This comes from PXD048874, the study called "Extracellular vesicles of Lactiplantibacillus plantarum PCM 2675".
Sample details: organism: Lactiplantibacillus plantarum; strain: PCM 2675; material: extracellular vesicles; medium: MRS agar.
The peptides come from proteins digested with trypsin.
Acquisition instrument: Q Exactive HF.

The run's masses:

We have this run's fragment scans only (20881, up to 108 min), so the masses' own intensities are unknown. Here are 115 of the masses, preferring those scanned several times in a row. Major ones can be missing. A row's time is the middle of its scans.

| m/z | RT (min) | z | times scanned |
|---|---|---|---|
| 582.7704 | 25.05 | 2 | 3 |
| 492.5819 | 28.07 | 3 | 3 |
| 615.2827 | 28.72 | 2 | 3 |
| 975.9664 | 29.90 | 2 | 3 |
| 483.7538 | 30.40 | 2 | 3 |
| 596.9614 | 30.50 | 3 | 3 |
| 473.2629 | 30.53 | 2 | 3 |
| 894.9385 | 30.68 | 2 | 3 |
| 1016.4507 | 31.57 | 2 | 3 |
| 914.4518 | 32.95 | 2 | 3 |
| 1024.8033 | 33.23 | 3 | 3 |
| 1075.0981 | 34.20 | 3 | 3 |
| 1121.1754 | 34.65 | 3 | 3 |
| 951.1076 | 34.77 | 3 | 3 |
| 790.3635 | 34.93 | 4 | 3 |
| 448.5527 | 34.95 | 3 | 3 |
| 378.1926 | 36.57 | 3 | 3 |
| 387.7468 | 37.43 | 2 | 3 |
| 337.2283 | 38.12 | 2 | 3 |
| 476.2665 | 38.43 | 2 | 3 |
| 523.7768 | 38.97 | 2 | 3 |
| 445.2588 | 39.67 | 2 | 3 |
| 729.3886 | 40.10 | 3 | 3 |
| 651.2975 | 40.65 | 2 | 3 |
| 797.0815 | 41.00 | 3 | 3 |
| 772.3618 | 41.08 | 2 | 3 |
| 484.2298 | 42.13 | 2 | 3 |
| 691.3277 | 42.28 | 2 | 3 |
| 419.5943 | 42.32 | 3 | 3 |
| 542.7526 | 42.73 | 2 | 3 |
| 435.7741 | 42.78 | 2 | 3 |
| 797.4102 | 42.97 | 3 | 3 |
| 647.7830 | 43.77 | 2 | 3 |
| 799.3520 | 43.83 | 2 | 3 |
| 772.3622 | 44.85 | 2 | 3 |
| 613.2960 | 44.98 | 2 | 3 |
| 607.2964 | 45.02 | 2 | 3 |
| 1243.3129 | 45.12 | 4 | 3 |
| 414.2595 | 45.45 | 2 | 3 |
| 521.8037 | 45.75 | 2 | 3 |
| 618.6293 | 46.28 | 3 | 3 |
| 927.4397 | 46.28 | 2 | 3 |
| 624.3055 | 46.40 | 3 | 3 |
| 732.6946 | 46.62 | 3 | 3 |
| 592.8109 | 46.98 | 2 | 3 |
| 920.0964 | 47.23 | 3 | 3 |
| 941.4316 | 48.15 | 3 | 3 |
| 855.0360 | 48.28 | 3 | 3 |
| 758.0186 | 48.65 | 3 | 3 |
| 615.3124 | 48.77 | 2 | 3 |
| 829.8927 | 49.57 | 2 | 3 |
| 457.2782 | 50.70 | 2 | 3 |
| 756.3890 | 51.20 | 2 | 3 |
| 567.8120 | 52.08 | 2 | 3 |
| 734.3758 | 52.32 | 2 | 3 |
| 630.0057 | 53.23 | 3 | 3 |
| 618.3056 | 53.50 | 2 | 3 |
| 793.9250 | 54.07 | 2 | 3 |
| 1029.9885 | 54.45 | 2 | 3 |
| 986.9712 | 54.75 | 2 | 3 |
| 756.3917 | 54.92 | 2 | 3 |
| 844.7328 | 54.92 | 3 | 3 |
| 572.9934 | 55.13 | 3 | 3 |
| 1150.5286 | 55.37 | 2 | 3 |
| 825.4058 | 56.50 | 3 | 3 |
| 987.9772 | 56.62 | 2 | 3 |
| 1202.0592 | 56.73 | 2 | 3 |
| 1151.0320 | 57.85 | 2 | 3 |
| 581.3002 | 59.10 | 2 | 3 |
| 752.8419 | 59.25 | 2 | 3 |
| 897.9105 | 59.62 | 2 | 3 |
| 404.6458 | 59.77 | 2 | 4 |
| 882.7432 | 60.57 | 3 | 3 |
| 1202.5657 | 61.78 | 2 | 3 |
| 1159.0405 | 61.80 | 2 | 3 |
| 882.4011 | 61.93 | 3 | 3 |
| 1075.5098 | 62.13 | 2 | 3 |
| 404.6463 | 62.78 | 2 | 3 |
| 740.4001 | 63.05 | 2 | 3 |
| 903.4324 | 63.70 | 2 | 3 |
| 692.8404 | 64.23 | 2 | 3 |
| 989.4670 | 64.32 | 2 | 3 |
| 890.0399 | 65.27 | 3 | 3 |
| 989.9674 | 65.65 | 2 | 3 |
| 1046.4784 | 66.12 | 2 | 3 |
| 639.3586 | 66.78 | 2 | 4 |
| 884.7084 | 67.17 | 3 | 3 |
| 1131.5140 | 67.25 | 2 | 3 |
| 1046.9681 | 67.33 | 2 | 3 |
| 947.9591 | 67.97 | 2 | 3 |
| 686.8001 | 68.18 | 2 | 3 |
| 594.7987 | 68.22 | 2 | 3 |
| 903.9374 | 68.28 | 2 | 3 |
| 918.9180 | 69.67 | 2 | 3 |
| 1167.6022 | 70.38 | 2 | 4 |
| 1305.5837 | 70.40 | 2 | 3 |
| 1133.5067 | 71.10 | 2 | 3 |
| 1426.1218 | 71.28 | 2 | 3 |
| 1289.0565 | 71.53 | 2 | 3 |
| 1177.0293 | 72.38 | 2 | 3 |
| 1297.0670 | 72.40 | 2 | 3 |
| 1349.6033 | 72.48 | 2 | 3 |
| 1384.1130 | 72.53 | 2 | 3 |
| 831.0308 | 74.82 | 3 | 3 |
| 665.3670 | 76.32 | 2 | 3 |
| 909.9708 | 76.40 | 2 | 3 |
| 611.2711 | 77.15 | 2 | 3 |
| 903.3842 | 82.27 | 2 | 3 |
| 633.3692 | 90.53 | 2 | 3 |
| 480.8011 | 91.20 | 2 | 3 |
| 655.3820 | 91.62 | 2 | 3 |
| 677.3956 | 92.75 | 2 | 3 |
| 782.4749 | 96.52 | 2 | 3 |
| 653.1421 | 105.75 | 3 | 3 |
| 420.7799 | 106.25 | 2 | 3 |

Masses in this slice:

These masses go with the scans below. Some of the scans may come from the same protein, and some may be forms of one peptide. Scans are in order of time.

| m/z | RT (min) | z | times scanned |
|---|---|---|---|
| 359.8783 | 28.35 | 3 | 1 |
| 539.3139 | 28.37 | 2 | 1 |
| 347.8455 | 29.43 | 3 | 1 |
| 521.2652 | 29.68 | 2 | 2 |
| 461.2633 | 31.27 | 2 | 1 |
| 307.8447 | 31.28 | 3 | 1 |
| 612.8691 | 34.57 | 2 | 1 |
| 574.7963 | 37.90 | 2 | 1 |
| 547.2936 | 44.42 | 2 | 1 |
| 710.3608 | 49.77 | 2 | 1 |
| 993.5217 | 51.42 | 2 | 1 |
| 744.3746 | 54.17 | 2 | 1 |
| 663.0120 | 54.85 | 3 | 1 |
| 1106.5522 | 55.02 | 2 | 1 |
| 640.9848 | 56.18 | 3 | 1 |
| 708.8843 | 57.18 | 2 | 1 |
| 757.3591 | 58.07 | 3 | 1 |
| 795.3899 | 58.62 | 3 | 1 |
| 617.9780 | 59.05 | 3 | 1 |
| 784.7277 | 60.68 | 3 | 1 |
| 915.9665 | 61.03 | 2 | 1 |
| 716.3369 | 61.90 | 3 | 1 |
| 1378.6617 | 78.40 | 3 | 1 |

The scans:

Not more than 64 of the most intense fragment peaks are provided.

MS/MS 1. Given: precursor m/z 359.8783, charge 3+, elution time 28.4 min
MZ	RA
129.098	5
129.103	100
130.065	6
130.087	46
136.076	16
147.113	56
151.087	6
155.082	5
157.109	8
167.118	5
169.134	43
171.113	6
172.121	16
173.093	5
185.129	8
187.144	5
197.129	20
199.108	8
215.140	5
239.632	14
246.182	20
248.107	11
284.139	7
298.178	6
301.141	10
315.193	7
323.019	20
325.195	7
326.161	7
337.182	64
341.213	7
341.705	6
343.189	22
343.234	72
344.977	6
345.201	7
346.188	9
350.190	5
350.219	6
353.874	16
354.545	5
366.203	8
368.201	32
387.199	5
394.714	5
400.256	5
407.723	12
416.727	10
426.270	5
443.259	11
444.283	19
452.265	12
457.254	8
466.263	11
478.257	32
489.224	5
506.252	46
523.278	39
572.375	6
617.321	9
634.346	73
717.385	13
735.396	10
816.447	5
Sequence: RWYKTPVK
Reliability: very strong
Other contenders: none
Protein: Chitin binding protein (Lp19_3099, A0A0G9FH93, Lactiplantibacillus plantarum)
What each peak is:
129.103,y1-H2O
130.087,y1-NH3
136.076,imm Y
147.113,y1
169.134,internal PV-CO
171.113,internal TP-CO
172.121,y3(2+)
197.129,internal PV
199.108,internal TP
246.182,y2
298.178,internal TPV
315.193,a2
326.161,b2-NH3
343.189,b2
343.234,y3
353.874,parent-H2O(3+)
368.201,b5(2+)
407.723,b6-H2O(2+)
416.727,b6(2+)
426.270,y4-H2O
444.283,y4
457.254,b7-H2O(2+)
466.263,b7(2+)
478.257,a3
489.224,b3-NH3
506.252,b3
572.375,y5
617.321,b4-NH3
634.346,b4
717.385,b5-H2O
735.396,b5

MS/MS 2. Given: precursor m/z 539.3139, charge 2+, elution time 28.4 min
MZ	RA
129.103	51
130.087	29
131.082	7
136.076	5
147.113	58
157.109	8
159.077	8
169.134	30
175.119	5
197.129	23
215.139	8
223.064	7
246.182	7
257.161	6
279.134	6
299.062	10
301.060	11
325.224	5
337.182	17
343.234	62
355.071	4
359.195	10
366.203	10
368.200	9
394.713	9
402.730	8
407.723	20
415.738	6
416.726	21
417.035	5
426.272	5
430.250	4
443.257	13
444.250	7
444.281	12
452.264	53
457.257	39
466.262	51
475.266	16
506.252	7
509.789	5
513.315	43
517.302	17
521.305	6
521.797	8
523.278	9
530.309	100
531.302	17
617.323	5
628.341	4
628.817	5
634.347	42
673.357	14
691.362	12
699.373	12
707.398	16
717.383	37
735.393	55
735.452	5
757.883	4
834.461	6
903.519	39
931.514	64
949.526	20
Same neutral mass as scan 1, in a different charge state and at about the same time. The peaks in common include that scan's b5, b5(2+), b6(2+), b7(2+), y1, y2, y3 and y4.
Sequence: RWYKTPVK
Reliability: very strong
Other contenders: none
Protein: Chitin binding protein (Lp19_3099, A0A0G9FH93, Lactiplantibacillus plantarum)
What each peak is:
129.103,y1-H2O
130.087,y1-NH3
136.076,imm Y
147.113,y1
169.134,internal PV-CO
197.129,internal PV
246.182,y2
325.224,y3-H2O
343.234,y3
359.195,b5-H2O(2+)
368.200,b5(2+)
407.723,b6-H2O(2+)
416.726,b6(2+)
426.272,y4-H2O
444.281,y4
452.264,y7-H2O(2+)
457.257,b7-H2O(2+)
466.262,b7(2+)
506.252,b3
530.309,parent-H2O(2+)
617.323,b4-NH3
634.347,b4
707.398,a5
717.383,b5-H2O
735.393,b5
903.519,y7-H2O
931.514,b7

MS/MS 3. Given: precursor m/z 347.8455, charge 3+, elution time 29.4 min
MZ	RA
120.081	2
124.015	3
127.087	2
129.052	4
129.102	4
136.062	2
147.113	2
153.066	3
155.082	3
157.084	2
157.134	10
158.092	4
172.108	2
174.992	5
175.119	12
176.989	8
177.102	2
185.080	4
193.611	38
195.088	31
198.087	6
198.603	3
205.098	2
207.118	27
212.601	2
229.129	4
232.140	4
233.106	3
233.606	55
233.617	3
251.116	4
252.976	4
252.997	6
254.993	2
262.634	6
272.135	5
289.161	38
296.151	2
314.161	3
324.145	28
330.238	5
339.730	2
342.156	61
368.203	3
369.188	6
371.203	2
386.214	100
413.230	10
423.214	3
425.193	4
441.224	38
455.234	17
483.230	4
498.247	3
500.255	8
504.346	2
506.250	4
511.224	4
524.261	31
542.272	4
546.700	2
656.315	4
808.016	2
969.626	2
Sequence: HGFVTNPGGR
Reliability: very strong
Other contenders: none
Protein: Chitin binding protein (Lp19_3099, A0A0G9FH93, Lactiplantibacillus plantarum)
What each peak is:
120.081,imm F
127.087,internal PG-CO
155.082,internal PG
158.092,y1-NH3
175.119,y1
177.102,internal GF-CO
193.611,y4(2+)
195.088,b2
205.098,internal GF
232.140,y2
262.634,b5-H2O(2+)
272.135,y3-NH3
289.161,y3
314.161,a3
324.145,b3-H2O
342.156,b3
368.203,y4-H2O
369.188,y4-NH3
386.214,y4
413.230,a4
423.214,b4-H2O
441.224,b4
483.230,y5-NH3
500.255,y5
524.261,b5-H2O
542.272,b5
656.315,b6

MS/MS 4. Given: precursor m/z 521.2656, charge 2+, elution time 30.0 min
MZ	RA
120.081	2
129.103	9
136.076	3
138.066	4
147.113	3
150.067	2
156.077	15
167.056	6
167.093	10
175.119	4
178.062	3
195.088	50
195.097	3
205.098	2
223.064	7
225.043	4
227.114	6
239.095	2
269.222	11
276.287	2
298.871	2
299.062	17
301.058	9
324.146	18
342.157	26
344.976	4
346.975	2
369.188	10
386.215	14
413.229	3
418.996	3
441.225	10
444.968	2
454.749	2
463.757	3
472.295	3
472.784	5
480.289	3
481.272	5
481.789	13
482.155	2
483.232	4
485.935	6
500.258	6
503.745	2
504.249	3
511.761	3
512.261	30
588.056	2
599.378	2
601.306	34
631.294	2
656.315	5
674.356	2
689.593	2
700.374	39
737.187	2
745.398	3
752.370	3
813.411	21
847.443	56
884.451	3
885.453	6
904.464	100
The same neutral mass as scan 3, at another charge. Recurring here: scan 3's b2, b3, b4, b6, y1, y4 and y5.
Sequence: HGFVTNPGGR
Reliability: very strong
Other contenders: none
Protein: Chitin binding protein (Lp19_3099, A0A0G9FH93, Lactiplantibacillus plantarum)
What each peak is:
120.081,imm F
167.093,a2
175.119,y1
195.088,b2
205.098,internal GF
324.146,b3-H2O
342.157,b3
369.188,y4-NH3
386.215,y4
413.229,a4
441.225,b4
483.232,y5-NH3
500.258,y5
512.261,parent-H2O(2+)
601.306,y6
656.315,b6
700.374,y7
847.443,y8
904.464,y9

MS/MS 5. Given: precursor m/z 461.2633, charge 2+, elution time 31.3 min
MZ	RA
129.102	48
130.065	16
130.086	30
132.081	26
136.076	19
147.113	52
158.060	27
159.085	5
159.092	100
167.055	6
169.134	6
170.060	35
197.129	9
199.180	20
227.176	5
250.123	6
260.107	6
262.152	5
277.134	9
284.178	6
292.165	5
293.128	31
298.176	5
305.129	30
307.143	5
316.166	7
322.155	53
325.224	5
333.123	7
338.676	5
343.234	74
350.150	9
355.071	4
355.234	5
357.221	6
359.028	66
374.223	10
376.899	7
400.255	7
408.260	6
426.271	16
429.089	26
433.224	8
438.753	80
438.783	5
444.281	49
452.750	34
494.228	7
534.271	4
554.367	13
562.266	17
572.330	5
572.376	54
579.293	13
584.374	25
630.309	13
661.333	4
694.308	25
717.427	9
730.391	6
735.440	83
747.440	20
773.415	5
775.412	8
Relative to scan 1, the neutral mass is about 156.10 Da lighter. The peaks in common include that scan's y1, y3, y4 and y5. Moved by the same mass, divided by the ion's charge: that scan's b3 to 350.150 (b2 here), b5 to 579.293 (b4 here), b6(2+) to 338.676 (b5(2+) here).
Sequence: WYKTPVK
Reliability: very strong
Other contenders: none
Protein: Chitin binding protein (Lp19_3099, A0A0G9FH93, Lactiplantibacillus plantarum)
What each peak is:
129.102,y1-H2O
130.086,y1-NH3
136.076,imm Y
147.113,y1
159.092,imm W
169.134,internal PV-CO
197.129,internal PV
292.165,internal YK
298.176,internal TPV
322.155,a2
325.224,y3-H2O
338.676,b5(2+)
343.234,y3
350.150,b2
426.271,y4-H2O
444.281,y4
452.750,parent-NH3(2+)
554.367,y5-H2O
562.266,b4-NH3
572.376,y5
579.293,b4
717.427,y6-H2O
735.440,y6
775.412,b6

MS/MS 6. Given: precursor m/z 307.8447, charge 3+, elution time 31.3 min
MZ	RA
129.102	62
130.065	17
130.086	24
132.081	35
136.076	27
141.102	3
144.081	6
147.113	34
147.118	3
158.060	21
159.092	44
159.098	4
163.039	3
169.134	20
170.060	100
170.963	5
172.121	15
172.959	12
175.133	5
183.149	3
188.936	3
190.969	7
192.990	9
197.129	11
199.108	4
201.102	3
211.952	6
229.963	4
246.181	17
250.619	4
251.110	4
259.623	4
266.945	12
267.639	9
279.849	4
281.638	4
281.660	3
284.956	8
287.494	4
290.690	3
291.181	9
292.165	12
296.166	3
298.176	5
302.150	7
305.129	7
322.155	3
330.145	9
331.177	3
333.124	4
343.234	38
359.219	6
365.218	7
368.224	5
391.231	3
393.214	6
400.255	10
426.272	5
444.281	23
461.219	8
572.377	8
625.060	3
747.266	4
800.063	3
Same neutral mass as scan 5, at another charge and at about the same time. Shared peaks include that scan's y1, y3, y4 and y5.
Sequence: WYKTPVK
Reliability: very strong
Other contenders: none
Protein: Chitin binding protein (Lp19_3099, A0A0G9FH93, Lactiplantibacillus plantarum)
What each peak is:
129.102,y1-H2O
130.086,y1-NH3
136.076,imm Y
147.113,y1
159.092,imm W
172.121,y3(2+)
246.181,y2
281.638,b4-NH3(2+)
298.176,internal TPV
322.155,a2
343.234,y3
359.219,y6-H2O(2+)
368.224,y6(2+)
393.214,internal YKT
426.272,y4-H2O
444.281,y4
461.219,b3-NH3
572.377,y5

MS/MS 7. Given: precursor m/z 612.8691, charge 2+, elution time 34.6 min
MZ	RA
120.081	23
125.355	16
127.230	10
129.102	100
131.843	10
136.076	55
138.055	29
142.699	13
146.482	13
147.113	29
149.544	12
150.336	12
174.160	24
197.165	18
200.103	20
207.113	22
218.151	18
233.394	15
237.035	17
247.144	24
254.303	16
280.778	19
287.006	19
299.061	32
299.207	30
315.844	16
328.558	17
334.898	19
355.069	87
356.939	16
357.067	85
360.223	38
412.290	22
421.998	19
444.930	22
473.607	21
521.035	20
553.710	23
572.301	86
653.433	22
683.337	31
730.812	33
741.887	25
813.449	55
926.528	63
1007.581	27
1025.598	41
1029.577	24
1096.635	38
Sequence: KAVILQPDAAAK
Reliability: very strong
Other contenders: none
Protein: Bacterial Ig-like domain-containing protein (JH395_11860, A0AAX1K7B0, Lactiplantibacillus plantarum)
What each peak is:
129.102,y1-H2O
147.113,y1
218.151,y2
299.207,b3
360.223,y4
412.290,b4
572.301,y6
653.433,b6
683.337,y7-NH3
813.449,y8
926.528,y9
1007.581,b10
1025.598,y10
1096.635,y11

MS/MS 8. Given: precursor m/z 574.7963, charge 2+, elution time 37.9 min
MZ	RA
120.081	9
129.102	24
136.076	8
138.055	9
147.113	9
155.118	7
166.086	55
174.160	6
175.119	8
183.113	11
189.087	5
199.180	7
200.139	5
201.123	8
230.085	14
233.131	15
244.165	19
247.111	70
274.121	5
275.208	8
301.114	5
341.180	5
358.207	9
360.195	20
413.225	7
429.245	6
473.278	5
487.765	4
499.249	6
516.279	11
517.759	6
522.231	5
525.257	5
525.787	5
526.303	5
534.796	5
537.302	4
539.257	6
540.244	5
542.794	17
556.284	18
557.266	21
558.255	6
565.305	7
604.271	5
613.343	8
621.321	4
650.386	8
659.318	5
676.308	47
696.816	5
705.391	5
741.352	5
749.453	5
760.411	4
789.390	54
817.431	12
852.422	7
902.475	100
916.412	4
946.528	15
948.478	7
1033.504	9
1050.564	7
Sequence: VM[Oxidation]IIC[Carbamidomethyl]SANPK
Reliability: very strong
Other contenders: none
Protein: Large ribosomal subunit protein bL36 (rpmJ, Q88XW3, Lactiplantibacillus plantarum)
What each peak is:
129.102,y1-H2O
147.113,y1
183.113,b2-CH4SO
244.165,y2
247.111,b2
274.121,internal IC[Carbamidomethyl]
341.180,y3-NH3
358.207,y3
360.195,b3
429.245,y4
473.278,b4
499.249,y5-NH3
516.279,y5
525.257,y9(2+)
542.794,parent-CH4SO(2+)
676.308,y6
789.390,y7
902.475,y8

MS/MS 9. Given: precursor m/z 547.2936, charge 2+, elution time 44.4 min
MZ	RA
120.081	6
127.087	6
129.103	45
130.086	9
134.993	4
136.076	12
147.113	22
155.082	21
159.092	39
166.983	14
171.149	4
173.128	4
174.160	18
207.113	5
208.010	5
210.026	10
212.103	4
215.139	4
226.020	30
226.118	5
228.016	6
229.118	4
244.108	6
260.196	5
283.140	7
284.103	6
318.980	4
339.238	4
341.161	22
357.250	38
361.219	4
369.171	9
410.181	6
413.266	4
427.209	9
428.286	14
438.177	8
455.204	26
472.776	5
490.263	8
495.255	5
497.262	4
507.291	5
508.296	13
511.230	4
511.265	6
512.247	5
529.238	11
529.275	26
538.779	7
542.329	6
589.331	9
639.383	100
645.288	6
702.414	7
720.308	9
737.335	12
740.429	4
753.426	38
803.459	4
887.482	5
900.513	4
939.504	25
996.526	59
Sequence: PGWNPNAPLK
Reliability: very strong
Other contenders: none
Protein: Chitin binding protein (Lp19_3099, A0A0G9FH93, Lactiplantibacillus plantarum)
What each peak is:
127.087,a2
129.103,y1-H2O
130.086,y1-NH3
147.113,y1
155.082,b2
159.092,imm W
212.103,internal NP
244.108,internal GW
260.196,y2
283.140,internal PNA
339.238,y3-H2O
341.161,b3
357.250,y3
427.209,a4
428.286,y4
438.177,b4-NH3
455.204,b4
538.779,parent-NH3(2+)
542.329,y5
639.383,y6
720.308,b7-NH3
737.335,b7
753.426,y7
939.504,y8
996.526,y9

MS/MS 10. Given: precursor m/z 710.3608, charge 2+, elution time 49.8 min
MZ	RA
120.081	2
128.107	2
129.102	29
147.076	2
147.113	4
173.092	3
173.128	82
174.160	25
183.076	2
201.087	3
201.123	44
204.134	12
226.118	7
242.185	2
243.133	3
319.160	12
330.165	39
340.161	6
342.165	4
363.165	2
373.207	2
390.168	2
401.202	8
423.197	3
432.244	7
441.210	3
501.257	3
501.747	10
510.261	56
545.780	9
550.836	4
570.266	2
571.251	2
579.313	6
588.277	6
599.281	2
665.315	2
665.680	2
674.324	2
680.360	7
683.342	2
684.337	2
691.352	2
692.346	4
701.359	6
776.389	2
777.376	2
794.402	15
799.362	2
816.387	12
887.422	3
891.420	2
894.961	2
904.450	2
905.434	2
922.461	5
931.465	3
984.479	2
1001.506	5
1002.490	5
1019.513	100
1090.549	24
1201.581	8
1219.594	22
Sequence: SIEAPQNTFIDGK
Reliability: very strong
Other contenders: none
Protein: Chitin binding protein (Lp19_3099, A0A0G9FH93, Lactiplantibacillus plantarum)
What each peak is:
120.081,imm F
129.102,y1-H2O
147.113,y1
173.092,internal EA-CO
173.128,a2
183.076,internal EA-H2O
201.087,internal EA
201.123,b2
204.134,y2
226.118,internal PQ
243.133,internal IE
319.160,y3
330.165,b3
340.161,internal PQN
363.165,internal NTF
373.207,a4
401.202,b4
432.244,y4
441.210,internal PQNT
501.257,y9-H2O(2+)
501.747,y9-NH3(2+)
510.261,y9(2+)
545.780,y10(2+)
579.313,y5
588.277,internal PQNTF
680.360,y6
701.359,parent-H2O(2+)
776.389,y7-H2O
777.376,y7-NH3
794.402,y7
904.450,y8-H2O
905.434,y8-NH3
922.461,y8
1001.506,y9-H2O
1002.490,y9-NH3
1019.513,y9
1090.549,y10
1201.581,y11-H2O
1219.594,y11

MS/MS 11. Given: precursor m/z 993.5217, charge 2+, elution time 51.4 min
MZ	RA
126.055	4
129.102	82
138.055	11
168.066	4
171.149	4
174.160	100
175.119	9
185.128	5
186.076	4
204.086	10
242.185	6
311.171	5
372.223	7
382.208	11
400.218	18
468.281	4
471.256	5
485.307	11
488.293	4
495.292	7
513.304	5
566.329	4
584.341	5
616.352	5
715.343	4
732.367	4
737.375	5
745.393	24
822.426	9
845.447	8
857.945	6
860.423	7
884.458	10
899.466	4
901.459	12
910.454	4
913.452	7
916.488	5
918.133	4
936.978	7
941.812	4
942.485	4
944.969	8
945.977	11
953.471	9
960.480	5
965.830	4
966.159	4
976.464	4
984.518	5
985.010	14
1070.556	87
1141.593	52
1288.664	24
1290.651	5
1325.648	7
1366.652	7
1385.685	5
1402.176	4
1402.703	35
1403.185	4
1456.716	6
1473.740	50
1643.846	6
Sequence: IASAGIANFAPLDEQNAKR
Reliability: very strong
Other contenders: none
Protein: Chitin binding protein (Lp19_3099, A0A0G9FH93, Lactiplantibacillus plantarum)
What each peak is:
175.119,y1
185.128,b2
372.223,a5
382.208,b5-H2O
400.218,b5
485.307,a6
488.293,y4
495.292,b6-H2O
513.304,b6
566.329,b7-H2O
584.341,b7
616.352,y5
737.375,y13(2+)
745.393,y6
822.426,y15(2+)
845.447,b9
857.945,y16(2+)
860.423,y7
899.466,b10-NH3
901.459,y17(2+)
916.488,b10
936.978,y18(2+)
984.518,parent-H2O(2+)
985.010,parent-NH3(2+)
1070.556,y9
1141.593,y10
1288.664,y11
1385.685,y12-NH3
1402.703,y12
1456.716,y13-NH3
1473.740,y13
1643.846,y15

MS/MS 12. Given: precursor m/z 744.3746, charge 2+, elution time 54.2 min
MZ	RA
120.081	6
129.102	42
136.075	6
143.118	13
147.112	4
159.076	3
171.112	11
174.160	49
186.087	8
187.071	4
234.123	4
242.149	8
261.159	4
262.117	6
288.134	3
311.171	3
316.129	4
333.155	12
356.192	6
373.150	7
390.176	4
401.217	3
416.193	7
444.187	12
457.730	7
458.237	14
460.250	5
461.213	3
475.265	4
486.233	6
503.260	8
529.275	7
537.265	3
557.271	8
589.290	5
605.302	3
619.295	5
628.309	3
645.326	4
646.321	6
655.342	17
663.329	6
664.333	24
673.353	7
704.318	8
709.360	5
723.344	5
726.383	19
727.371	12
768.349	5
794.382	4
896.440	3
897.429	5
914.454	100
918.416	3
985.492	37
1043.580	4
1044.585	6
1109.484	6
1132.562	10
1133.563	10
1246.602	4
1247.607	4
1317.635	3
Sequence: GIANFAPLDEQNAK
Reliability: very strong
Other contenders: none
Protein: Chitin binding protein (Lp19_3099, A0A0G9FH93, Lactiplantibacillus plantarum)
What each peak is:
120.081,imm F
129.102,y1-H2O
143.118,a2
147.112,y1
171.112,b2
186.087,internal AN
234.123,internal NF-CO
242.149,b3
262.117,internal NF
333.155,internal ANF
356.192,b4
457.730,y8(2+)
460.250,y4
475.265,a5
486.233,b5-NH3
503.260,b5
557.271,b6-NH3
589.290,y5
704.318,y6
896.440,y8-H2O
897.429,y8-NH3
914.454,y8
985.492,y9
1132.562,y10
1133.563,y10+i
1246.602,y11
1247.607,y11+i
1317.635,y12

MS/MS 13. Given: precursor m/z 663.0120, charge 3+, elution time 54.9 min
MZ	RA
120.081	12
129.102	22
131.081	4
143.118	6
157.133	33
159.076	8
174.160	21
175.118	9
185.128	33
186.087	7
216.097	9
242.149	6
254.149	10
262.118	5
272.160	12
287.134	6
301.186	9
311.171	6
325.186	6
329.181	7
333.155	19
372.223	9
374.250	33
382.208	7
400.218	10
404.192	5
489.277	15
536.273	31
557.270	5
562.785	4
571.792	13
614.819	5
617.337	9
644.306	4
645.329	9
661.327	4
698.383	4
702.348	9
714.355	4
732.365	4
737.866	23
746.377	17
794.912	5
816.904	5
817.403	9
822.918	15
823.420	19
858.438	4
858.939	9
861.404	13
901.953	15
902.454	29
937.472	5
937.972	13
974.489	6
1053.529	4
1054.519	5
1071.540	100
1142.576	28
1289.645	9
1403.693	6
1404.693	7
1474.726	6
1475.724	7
Compared with scan 11, the neutral mass is about 0.99 Da heavier. Recurring here: that scan's b2, b5 and y1. Shifted by that mass: that scan's y4 to 489.277, y5 to 617.337, y6 to 746.377, y7 to 861.404, y9 to 1071.540.
Sequence: IASAGIANFAPLDEQN[Deamidated]AKR
Reliability: very strong
Other contenders: none
Protein: Chitin binding protein (Lp19_3099, A0A0G9FH93, Lactiplantibacillus plantarum)
What each peak is:
120.081,imm F
131.081,internal AS-CO
157.133,a2
159.076,internal AS
175.118,y1
185.128,b2
186.087,internal AN
216.097,internal SAG
242.149,internal AGI
254.149,b3-H2O
262.118,internal NF
272.160,b3
287.134,internal ASAG
325.186,b4-H2O
329.181,internal SAGI
333.155,internal ANF
372.223,a5
374.250,y3
382.208,b5-H2O
400.218,b5
404.192,internal ANFA
489.277,y4
536.273,y9(2+)
562.785,y10-H2O(2+)
571.792,y10(2+)
617.337,y5
645.329,y11(2+)
698.383,b8
702.348,y12(2+)
737.866,y13(2+)
746.377,y6
822.918,y15(2+)
823.420,y15(2+)+i
858.438,y16(2+)
858.939,y16(2+)+i
861.404,y7
901.953,y17(2+)
902.454,y17(2+)+i
937.472,y18(2+)
974.489,y8
1053.529,y9-H2O
1054.519,y9-NH3
1071.540,y9
1142.576,y10
1289.645,y11
1403.693,y12
1404.693,y12+i
1474.726,y13
1475.724,y13+i

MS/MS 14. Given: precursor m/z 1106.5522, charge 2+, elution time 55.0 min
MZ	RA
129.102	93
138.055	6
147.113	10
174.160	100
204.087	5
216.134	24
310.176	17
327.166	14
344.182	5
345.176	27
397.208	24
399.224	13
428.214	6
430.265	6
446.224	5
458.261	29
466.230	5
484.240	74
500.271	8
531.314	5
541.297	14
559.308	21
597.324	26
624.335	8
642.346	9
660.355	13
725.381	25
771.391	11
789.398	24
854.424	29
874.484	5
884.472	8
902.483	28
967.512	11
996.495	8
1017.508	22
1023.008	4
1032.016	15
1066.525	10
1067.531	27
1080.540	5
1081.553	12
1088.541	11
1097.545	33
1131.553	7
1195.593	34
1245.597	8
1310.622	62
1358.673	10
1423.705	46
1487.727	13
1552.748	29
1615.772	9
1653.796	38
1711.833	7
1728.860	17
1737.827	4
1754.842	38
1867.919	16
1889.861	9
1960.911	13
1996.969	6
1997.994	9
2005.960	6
Sequence: SKELTTEIDNNIEQISSYK
Reliability: very strong
Other contenders: none
Protein: Keratin, type I cytoskeletal 10 (KRT10, P13645, Homo sapiens) (or a close relative), a common contaminant
What each peak is:
129.102,y1-H2O
147.113,y1
216.134,b2
310.176,y2
327.166,b3-H2O
344.182,internal ELT
345.176,b3
397.208,y3
430.265,a4
458.261,b4
466.230,y4-H2O
484.240,y4
531.314,a5
541.297,b5-H2O
559.308,b5
597.324,y5
642.346,b6-H2O
660.355,b6
725.381,y6
771.391,b7-H2O
789.398,b7
854.424,y7
874.484,a8
884.472,b8-H2O
902.483,b8
967.512,y8
1017.508,b9
1081.553,y9
1097.545,parent-H2O(2+)
1131.553,b10
1195.593,y10
1245.597,b11
1310.622,y11
1358.673,b12
1423.705,y12
1487.727,b13
1552.748,y13
1615.772,b14
1653.796,y14
1711.833,b15-NH3
1728.860,b15
1737.827,y15-NH3
1754.842,y15
1867.919,y16
1996.969,y17

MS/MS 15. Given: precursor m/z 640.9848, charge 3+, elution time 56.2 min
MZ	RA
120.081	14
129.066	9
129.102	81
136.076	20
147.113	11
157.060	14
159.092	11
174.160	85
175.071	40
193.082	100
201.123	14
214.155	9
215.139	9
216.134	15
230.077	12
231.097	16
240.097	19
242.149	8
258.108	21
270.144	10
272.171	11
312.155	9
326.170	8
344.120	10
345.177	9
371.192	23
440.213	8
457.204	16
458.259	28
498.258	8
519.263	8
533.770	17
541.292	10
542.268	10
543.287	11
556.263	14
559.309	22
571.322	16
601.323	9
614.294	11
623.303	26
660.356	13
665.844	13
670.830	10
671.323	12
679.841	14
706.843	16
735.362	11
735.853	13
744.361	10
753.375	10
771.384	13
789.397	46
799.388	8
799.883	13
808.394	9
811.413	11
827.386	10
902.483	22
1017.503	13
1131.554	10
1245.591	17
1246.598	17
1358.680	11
Relative to scan 14, this peptide measures about 291.16 Da lighter. The peaks in common include that scan's b5, b6, b7, b8, b9, b10, b11 and b12. Shifted by that mass: scan 14's y4 to 193.082 (y2 here).
Sequence: SKELTTEIDNNIEQISS
Reliability: very strong
Other contenders: none
Protein: Keratin, type I cytoskeletal 10 (KRT10, P13645, Homo sapiens) (or a close relative), a common contaminant
What each peak is:
175.071,y2-H2O
193.082,y2
201.123,internal IS
214.155,internal QI-CO
215.139,internal LT
216.134,b2
230.077,internal DN
231.097,internal TE
240.097,internal EQ-H2O
242.149,internal QI
258.108,internal EQ
344.120,internal DNN
345.177,b3
371.192,internal IEQ
457.204,internal IDNN
458.259,b4
541.292,b5-H2O
559.309,b5
614.294,b11-H2O(2+)
623.303,b11(2+)
660.356,b6
670.830,b12-H2O(2+)
671.323,b12-NH3(2+)
679.841,b12(2+)
735.362,b13-H2O(2+)
735.853,b13-NH3(2+)
744.361,b13(2+)
771.384,b7-H2O
789.397,b7
799.388,b14-H2O(2+)
799.883,b14-NH3(2+)
808.394,b14(2+)
902.483,b8
1017.503,b9
1131.554,b10
1245.591,b11
1246.598,b11+i
1358.680,b12

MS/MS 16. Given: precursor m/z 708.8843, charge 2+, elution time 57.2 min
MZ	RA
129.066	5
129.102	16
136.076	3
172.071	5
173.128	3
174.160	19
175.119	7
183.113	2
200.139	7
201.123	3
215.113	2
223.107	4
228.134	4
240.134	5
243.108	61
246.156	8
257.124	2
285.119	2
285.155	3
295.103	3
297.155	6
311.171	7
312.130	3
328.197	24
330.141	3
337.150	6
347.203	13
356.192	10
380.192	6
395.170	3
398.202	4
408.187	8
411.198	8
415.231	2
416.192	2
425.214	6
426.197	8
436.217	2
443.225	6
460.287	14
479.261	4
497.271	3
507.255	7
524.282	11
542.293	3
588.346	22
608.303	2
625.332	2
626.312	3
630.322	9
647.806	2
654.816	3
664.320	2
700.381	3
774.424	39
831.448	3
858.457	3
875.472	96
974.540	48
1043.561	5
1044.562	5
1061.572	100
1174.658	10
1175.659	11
Sequence: AGNLSVTWQLTAR
Reliability: very strong
Other contenders: none
Protein: Chitin binding protein (Lp19_3099, A0A0G9FH93, Lactiplantibacillus plantarum)
What each peak is:
129.066,b2
172.071,internal GN
173.128,internal LS-CO
175.119,y1
183.113,internal LS-H2O
200.139,internal NL-CO
201.123,internal LS
215.113,a3
228.134,internal NL
243.108,b3
246.156,y2
285.155,internal GNL
328.197,a4
347.203,y3
356.192,b4
415.231,a5
416.192,internal TWQ
425.214,b5-H2O
426.197,b5-NH3
443.225,b5
460.287,y4
479.261,y8-NH3(2+)
524.282,b6-H2O
542.293,b6
588.346,y5
625.332,b7-H2O
626.312,b7-NH3
774.424,y6
875.472,y7
974.540,y8
1043.561,y9-H2O
1044.562,y9-H2O+i
1061.572,y9
1174.658,y10
1175.659,y10+i

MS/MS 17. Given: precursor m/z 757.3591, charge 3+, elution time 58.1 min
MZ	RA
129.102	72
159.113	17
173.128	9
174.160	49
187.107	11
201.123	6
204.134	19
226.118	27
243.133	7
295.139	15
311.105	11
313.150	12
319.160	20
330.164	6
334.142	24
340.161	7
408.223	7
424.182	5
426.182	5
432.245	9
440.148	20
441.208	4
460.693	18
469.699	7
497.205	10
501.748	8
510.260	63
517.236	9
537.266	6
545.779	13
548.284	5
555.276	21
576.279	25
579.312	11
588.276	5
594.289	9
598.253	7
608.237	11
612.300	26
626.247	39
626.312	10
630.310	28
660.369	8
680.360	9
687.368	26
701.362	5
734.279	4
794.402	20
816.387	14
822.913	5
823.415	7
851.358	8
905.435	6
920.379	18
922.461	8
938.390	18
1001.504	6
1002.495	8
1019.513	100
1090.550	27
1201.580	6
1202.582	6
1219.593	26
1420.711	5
Against scan 10, the neutral mass is about 850.35 Da heavier. Shared peaks include that scan's y6, y7, y8, y9, y9(2+), y10, y10(2+) and y11.
Sequence: SVM[Oxidation]YEPQSIEAPQNTFIDGK
Reliability: very strong
Other contenders: none
Protein: Chitin binding protein (Lp19_3099, A0A0G9FH93, Lactiplantibacillus plantarum)
What each peak is:
129.102,y1-H2O
159.113,a2
173.128,internal SI-CO
187.107,b2
201.123,internal SI
204.134,y2
226.118,internal PQ
243.133,internal IE
295.139,internal PQS-H2O
311.105,internal M[Oxidation]Y
313.150,internal PQS
319.160,y3
330.164,internal SIE
334.142,b3
340.161,internal PQN
432.245,y4
440.148,internal M[Oxidation]YE
441.208,internal PQNT
497.205,b4
501.748,y9-NH3(2+)
510.260,y9(2+)
537.266,y10-NH3(2+)
545.779,y10(2+)
555.276,internal PQSIE
579.312,y5
588.276,internal PQNTF
598.253,a5
608.237,b5-H2O
626.247,b5
626.312,internal PQSIEA
680.360,y6
701.362,internal PQNTFI
794.402,y7
822.913,y15(2+)
823.415,y15(2+)+i
851.358,b7
905.435,y8-NH3
920.379,b8-H2O
922.461,y8
938.390,b8
1001.504,y9-H2O
1002.495,y9-NH3
1019.513,y9
1090.550,y10
1201.580,y11-H2O
1202.582,y11-H2O+i
1219.593,y11

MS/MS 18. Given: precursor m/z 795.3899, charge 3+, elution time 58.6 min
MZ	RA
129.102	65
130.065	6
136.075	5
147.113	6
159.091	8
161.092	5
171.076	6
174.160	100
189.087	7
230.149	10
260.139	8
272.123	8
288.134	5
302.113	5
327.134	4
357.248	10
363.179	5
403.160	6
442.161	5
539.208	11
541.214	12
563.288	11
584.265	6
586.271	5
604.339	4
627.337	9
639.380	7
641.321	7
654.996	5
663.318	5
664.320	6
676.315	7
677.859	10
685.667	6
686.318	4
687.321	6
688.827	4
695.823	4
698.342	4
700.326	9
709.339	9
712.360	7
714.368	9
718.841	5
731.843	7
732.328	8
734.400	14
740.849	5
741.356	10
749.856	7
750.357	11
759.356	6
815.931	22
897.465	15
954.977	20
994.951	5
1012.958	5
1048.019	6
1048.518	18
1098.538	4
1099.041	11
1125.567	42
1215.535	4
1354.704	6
Relative to scan 9, this peptide measures about 1290.58 Da heavier. Shared peaks include that scan's y1, y3 and y6.
Sequence: TSTWDYYITKPGW[Dioxidation]NPNAPLK
Reliability: strong
Other contenders: none
Protein: Chitin binding protein (Lp19_3099, A0A0G9FH93, Lactiplantibacillus plantarum)
What each peak is:
129.102,y1-H2O
136.075,imm Y
147.113,y1
159.091,imm W
161.092,a2
171.076,b2-H2O
189.087,b2
272.123,b3-H2O
357.248,y3
403.160,internal TWD
442.161,internal DYY
563.288,y10(2+)
627.337,y11(2+)
639.380,y6
677.859,y12(2+)
734.400,y13(2+)
815.931,y14(2+)
897.465,y15(2+)
954.977,y16(2+)
1048.019,y17(2+)
1098.538,y18(2+)
1099.041,y18(2+)+i
1125.567,y10
1354.704,y12

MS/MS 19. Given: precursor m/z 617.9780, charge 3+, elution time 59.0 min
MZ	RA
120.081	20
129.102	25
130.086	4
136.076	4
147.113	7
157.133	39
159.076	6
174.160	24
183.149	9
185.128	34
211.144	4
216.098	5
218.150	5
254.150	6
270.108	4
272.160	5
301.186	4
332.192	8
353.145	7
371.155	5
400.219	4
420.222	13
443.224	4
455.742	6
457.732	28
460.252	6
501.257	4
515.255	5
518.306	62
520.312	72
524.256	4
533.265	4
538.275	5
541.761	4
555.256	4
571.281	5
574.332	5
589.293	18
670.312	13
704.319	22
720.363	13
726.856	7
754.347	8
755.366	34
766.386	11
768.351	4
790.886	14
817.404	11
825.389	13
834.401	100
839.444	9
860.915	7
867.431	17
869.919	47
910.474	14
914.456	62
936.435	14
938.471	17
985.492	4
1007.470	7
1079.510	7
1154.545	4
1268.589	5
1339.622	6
Sequence: unidentified

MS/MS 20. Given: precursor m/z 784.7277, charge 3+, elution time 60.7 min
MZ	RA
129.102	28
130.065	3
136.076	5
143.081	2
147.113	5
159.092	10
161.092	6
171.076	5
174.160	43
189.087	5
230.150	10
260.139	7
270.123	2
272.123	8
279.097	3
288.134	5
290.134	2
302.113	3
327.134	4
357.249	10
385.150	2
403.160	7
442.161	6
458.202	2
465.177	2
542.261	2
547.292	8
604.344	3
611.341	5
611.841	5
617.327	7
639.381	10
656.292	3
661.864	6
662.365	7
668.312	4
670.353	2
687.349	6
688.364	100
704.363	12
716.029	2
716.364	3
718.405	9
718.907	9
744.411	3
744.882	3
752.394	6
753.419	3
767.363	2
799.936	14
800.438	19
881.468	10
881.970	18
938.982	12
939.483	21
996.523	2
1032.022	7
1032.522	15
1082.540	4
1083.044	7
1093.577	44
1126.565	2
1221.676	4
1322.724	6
Compared with scan 18, the neutral mass is about 31.99 Da lighter. The peaks in common include scan 18's b2, y1, y3 and y6. Moved by the same mass, divided by the ion's charge: scan 18's y10 to 1093.577, y10(2+) to 547.292, y11(2+) to 611.341, y12 to 1322.724, y12(2+) to 661.864.
Sequence: TSTWDYYITKPGWNPNAPLK
Reliability: very strong
Other contenders: none
Protein: Chitin binding protein (Lp19_3099, A0A0G9FH93, Lactiplantibacillus plantarum)
What each peak is:
129.102,y1-H2O
136.076,imm Y
147.113,y1
159.092,imm W
161.092,a2
171.076,b2-H2O
189.087,b2
272.123,b3-H2O
290.134,b3
357.249,y3
385.150,internal TWD-H2O
403.160,internal TWD
442.161,internal DYY
458.202,b4-H2O
465.177,internal WDY
547.292,y10(2+)
611.341,y11(2+)
611.841,y11(2+)+i
639.381,y6
661.864,y12(2+)
662.365,y12(2+)+i
718.405,y13(2+)
718.907,y13(2+)+i
753.419,y7
799.936,y14(2+)
800.438,y14(2+)+i
881.468,y15(2+)
881.970,y15(2+)+i
938.982,y16(2+)
939.483,y16(2+)+i
996.523,y9
1032.022,y17(2+)
1032.522,y17(2+)+i
1082.540,y18(2+)
1083.044,y18(2+)+i
1093.577,y10
1221.676,y11
1322.724,y12

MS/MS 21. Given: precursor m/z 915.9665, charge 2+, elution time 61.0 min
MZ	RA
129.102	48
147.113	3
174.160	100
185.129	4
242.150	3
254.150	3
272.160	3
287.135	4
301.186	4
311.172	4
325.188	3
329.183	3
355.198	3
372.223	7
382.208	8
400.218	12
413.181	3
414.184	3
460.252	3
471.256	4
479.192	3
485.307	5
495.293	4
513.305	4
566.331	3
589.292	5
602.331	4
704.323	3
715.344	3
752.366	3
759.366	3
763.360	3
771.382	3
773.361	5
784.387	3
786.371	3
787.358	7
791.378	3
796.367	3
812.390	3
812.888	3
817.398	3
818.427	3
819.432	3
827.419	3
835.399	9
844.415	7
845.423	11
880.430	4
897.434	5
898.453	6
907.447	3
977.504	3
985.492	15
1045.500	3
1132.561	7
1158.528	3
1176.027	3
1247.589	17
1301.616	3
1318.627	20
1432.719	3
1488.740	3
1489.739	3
Relative to scan 13, the neutral mass is about 156.10 Da lighter. Shared peaks include that scan's b2, b3 and b5. Moved by the same mass: scan 13's y12 to 1247.589 (y11 here), y13 to 1318.627 (y12 here).
Sequence: IASAGIAN[Deamidated]FAPLDEQNAK
Reliability: very strong
Other contenders: none
Protein: Chitin binding protein (Lp19_3099, A0A0G9FH93, Lactiplantibacillus plantarum)
What each peak is:
129.102,y1-H2O
147.113,y1
185.129,b2
242.150,internal AGI
254.150,b3-H2O
272.160,b3
287.135,internal ASAG
325.188,b4-H2O
329.183,internal SAGI
372.223,a5
382.208,b5-H2O
400.218,b5
460.252,y4
485.307,a6
495.293,b6-H2O
513.305,b6
566.331,b7-H2O
589.292,y5
704.323,y6
771.382,y15-H2O(2+)
817.398,y7
897.434,y8-NH3
907.447,parent-NH3(2+)
985.492,y9
1132.561,y10
1247.589,y11
1301.616,y12-NH3
1318.627,y12
1488.740,y14
1489.739,y14+i

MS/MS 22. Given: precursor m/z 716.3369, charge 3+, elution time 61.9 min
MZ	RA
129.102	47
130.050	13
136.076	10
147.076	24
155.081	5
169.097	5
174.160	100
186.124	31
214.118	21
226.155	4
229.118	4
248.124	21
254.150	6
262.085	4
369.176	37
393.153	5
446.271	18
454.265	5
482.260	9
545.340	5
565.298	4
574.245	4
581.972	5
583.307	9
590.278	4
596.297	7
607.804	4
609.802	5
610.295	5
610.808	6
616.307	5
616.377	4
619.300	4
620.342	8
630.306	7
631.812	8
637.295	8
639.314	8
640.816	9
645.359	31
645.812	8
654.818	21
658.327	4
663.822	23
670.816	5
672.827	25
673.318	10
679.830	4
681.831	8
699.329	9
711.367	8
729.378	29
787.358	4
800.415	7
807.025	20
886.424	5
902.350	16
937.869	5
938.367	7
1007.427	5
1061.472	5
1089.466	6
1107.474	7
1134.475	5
Sequence: NVSTGDVNVEM[Oxidation]NAAPGVDLTQ
Reliability: strong
Other contenders: none
Protein: Keratin, type I cytoskeletal 10 (KRT10, P13645, Homo sapiens) (or a close relative), a common contaminant
What each peak is:
130.050,y1-NH3
147.076,y1
186.124,a2
214.118,b2
248.124,y2
254.150,internal PGV
369.176,internal PGVD
482.260,internal PGVDL
574.245,b6
583.307,internal PGVDLT
673.318,b7
711.367,y7-H2O
729.378,y7
787.358,b8
800.415,y8
886.424,b9

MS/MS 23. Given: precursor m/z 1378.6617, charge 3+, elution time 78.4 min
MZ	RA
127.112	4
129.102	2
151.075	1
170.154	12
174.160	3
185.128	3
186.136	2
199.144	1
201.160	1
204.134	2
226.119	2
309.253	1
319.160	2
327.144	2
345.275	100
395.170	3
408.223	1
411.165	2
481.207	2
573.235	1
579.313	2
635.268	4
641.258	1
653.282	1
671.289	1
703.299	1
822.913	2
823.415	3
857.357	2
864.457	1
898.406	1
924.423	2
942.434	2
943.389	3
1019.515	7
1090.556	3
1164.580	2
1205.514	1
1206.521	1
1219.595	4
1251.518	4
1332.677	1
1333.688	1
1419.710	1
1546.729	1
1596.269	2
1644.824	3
Sequence: AYLGSTWYPGGPLNTNIGSVM[Oxidation]YEPQSIEAPQNTFIDGK picked at isotope +2
Reliability: moderate
Other contenders: AYLGSTWYPGGPLNTN[Deamidated]IGSVM[Oxidation]YEPQSIEAPQNTFIDGK picked at isotope +1 - very weak; AYLGSTWYPGGPLN[Deamidated]TNIGSVM[Oxidation]YEPQSIEAPQNTFIDGK picked at isotope +1 - very weak
Protein: Chitin binding protein (Lp19_3099, A0A0G9FH93, Lactiplantibacillus plantarum)
What each peak is for the leading candidate:
129.102,y1-H2O
204.134,y2
319.160,y3
579.313,y5
822.913,y15(2+)
823.415,y15(2+)+i
924.423,b8-H2O
942.434,b8
1019.515,y9
1090.556,y10
1219.595,y11
1332.677,y12
1333.688,y12+i
1419.710,y13
1644.824,y15

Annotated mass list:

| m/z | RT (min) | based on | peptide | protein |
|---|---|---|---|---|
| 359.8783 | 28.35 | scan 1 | RWYKTPVK | Chitin binding protein (A0A0G9FH93) |
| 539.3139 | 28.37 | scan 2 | RWYKTPVK | Chitin binding protein (A0A0G9FH93) |
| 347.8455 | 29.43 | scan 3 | HGFVTNPGGR | Chitin binding protein (A0A0G9FH93) |
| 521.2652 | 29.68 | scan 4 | HGFVTNPGGR | Chitin binding protein (A0A0G9FH93) |
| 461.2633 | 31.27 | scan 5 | WYKTPVK | Chitin binding protein (A0A0G9FH93) |
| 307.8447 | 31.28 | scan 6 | WYKTPVK | Chitin binding protein (A0A0G9FH93) |
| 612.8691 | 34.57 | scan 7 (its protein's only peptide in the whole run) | KAVILQPDAAAK | Bacterial Ig-like domain-containing protein (A0AAX1K7B0) (rests on one peptide) |
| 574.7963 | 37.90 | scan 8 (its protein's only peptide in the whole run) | VM[Oxidation]IIC[Carbamidomethyl]SANPK | rpmJ (rests on one peptide) |
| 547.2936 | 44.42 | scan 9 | PGWNPNAPLK | Chitin binding protein (A0A0G9FH93) |
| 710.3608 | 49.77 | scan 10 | SIEAPQNTFIDGK | Chitin binding protein (A0A0G9FH93) |
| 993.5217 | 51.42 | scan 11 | IASAGIANFAPLDEQNAKR | Chitin binding protein (A0A0G9FH93) |
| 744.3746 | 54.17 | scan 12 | GIANFAPLDEQNAK | Chitin binding protein (A0A0G9FH93) |
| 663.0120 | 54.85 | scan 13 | IASAGIANFAPLDEQN[Deamidated]AKR | Chitin binding protein (A0A0G9FH93) |
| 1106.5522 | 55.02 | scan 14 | SKELTTEIDNNIEQISSYK | KRT10 of Homo sapiens (or a close relative), a contaminant |
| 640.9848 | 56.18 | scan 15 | SKELTTEIDNNIEQISS | KRT10 of Homo sapiens (or a close relative), a contaminant |
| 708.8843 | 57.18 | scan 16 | AGNLSVTWQLTAR | Chitin binding protein (A0A0G9FH93) |
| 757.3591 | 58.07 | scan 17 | SVM[Oxidation]YEPQSIEAPQNTFIDGK | Chitin binding protein (A0A0G9FH93) |
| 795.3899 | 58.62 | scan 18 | TSTWDYYITKPGW[Dioxidation]NPNAPLK | Chitin binding protein (A0A0G9FH93) |
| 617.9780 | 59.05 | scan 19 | unlabelled | - |
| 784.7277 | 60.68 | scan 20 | TSTWDYYITKPGWNPNAPLK | Chitin binding protein (A0A0G9FH93) |
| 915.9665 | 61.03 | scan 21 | IASAGIAN[Deamidated]FAPLDEQNAK | Chitin binding protein (A0A0G9FH93) |
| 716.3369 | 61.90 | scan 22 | NVSTGDVNVEM[Oxidation]NAAPGVDLTQ | KRT10 of Homo sapiens (or a close relative), a contaminant |
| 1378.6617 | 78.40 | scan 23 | AYLGSTWYPGGPLNTNIGSVM[Oxidation]YEPQSIEAPQNTFIDGK picked at isotope +2 (uncertain) | Chitin binding protein (A0A0G9FH93) |

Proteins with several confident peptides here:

- Scans 1, 2, 3, 4, 5, 6, 9, 10, 11, 12, 13, 16, 17, 18, 20, 21 and 23: 12 peptides of Chitin binding protein (Lp19_3099, A0A0G9FH93, Lactiplantibacillus plantarum). These scans cover residues 34-120 and 123-142 of its 201 residues.
- Scans 14, 15 and 22: 3 peptides of Keratin, type I cytoskeletal 10 (KRT10, P13645, Homo sapiens), a common contaminant. These scans cover residues 296-316 and 344-362 of its 584 residues.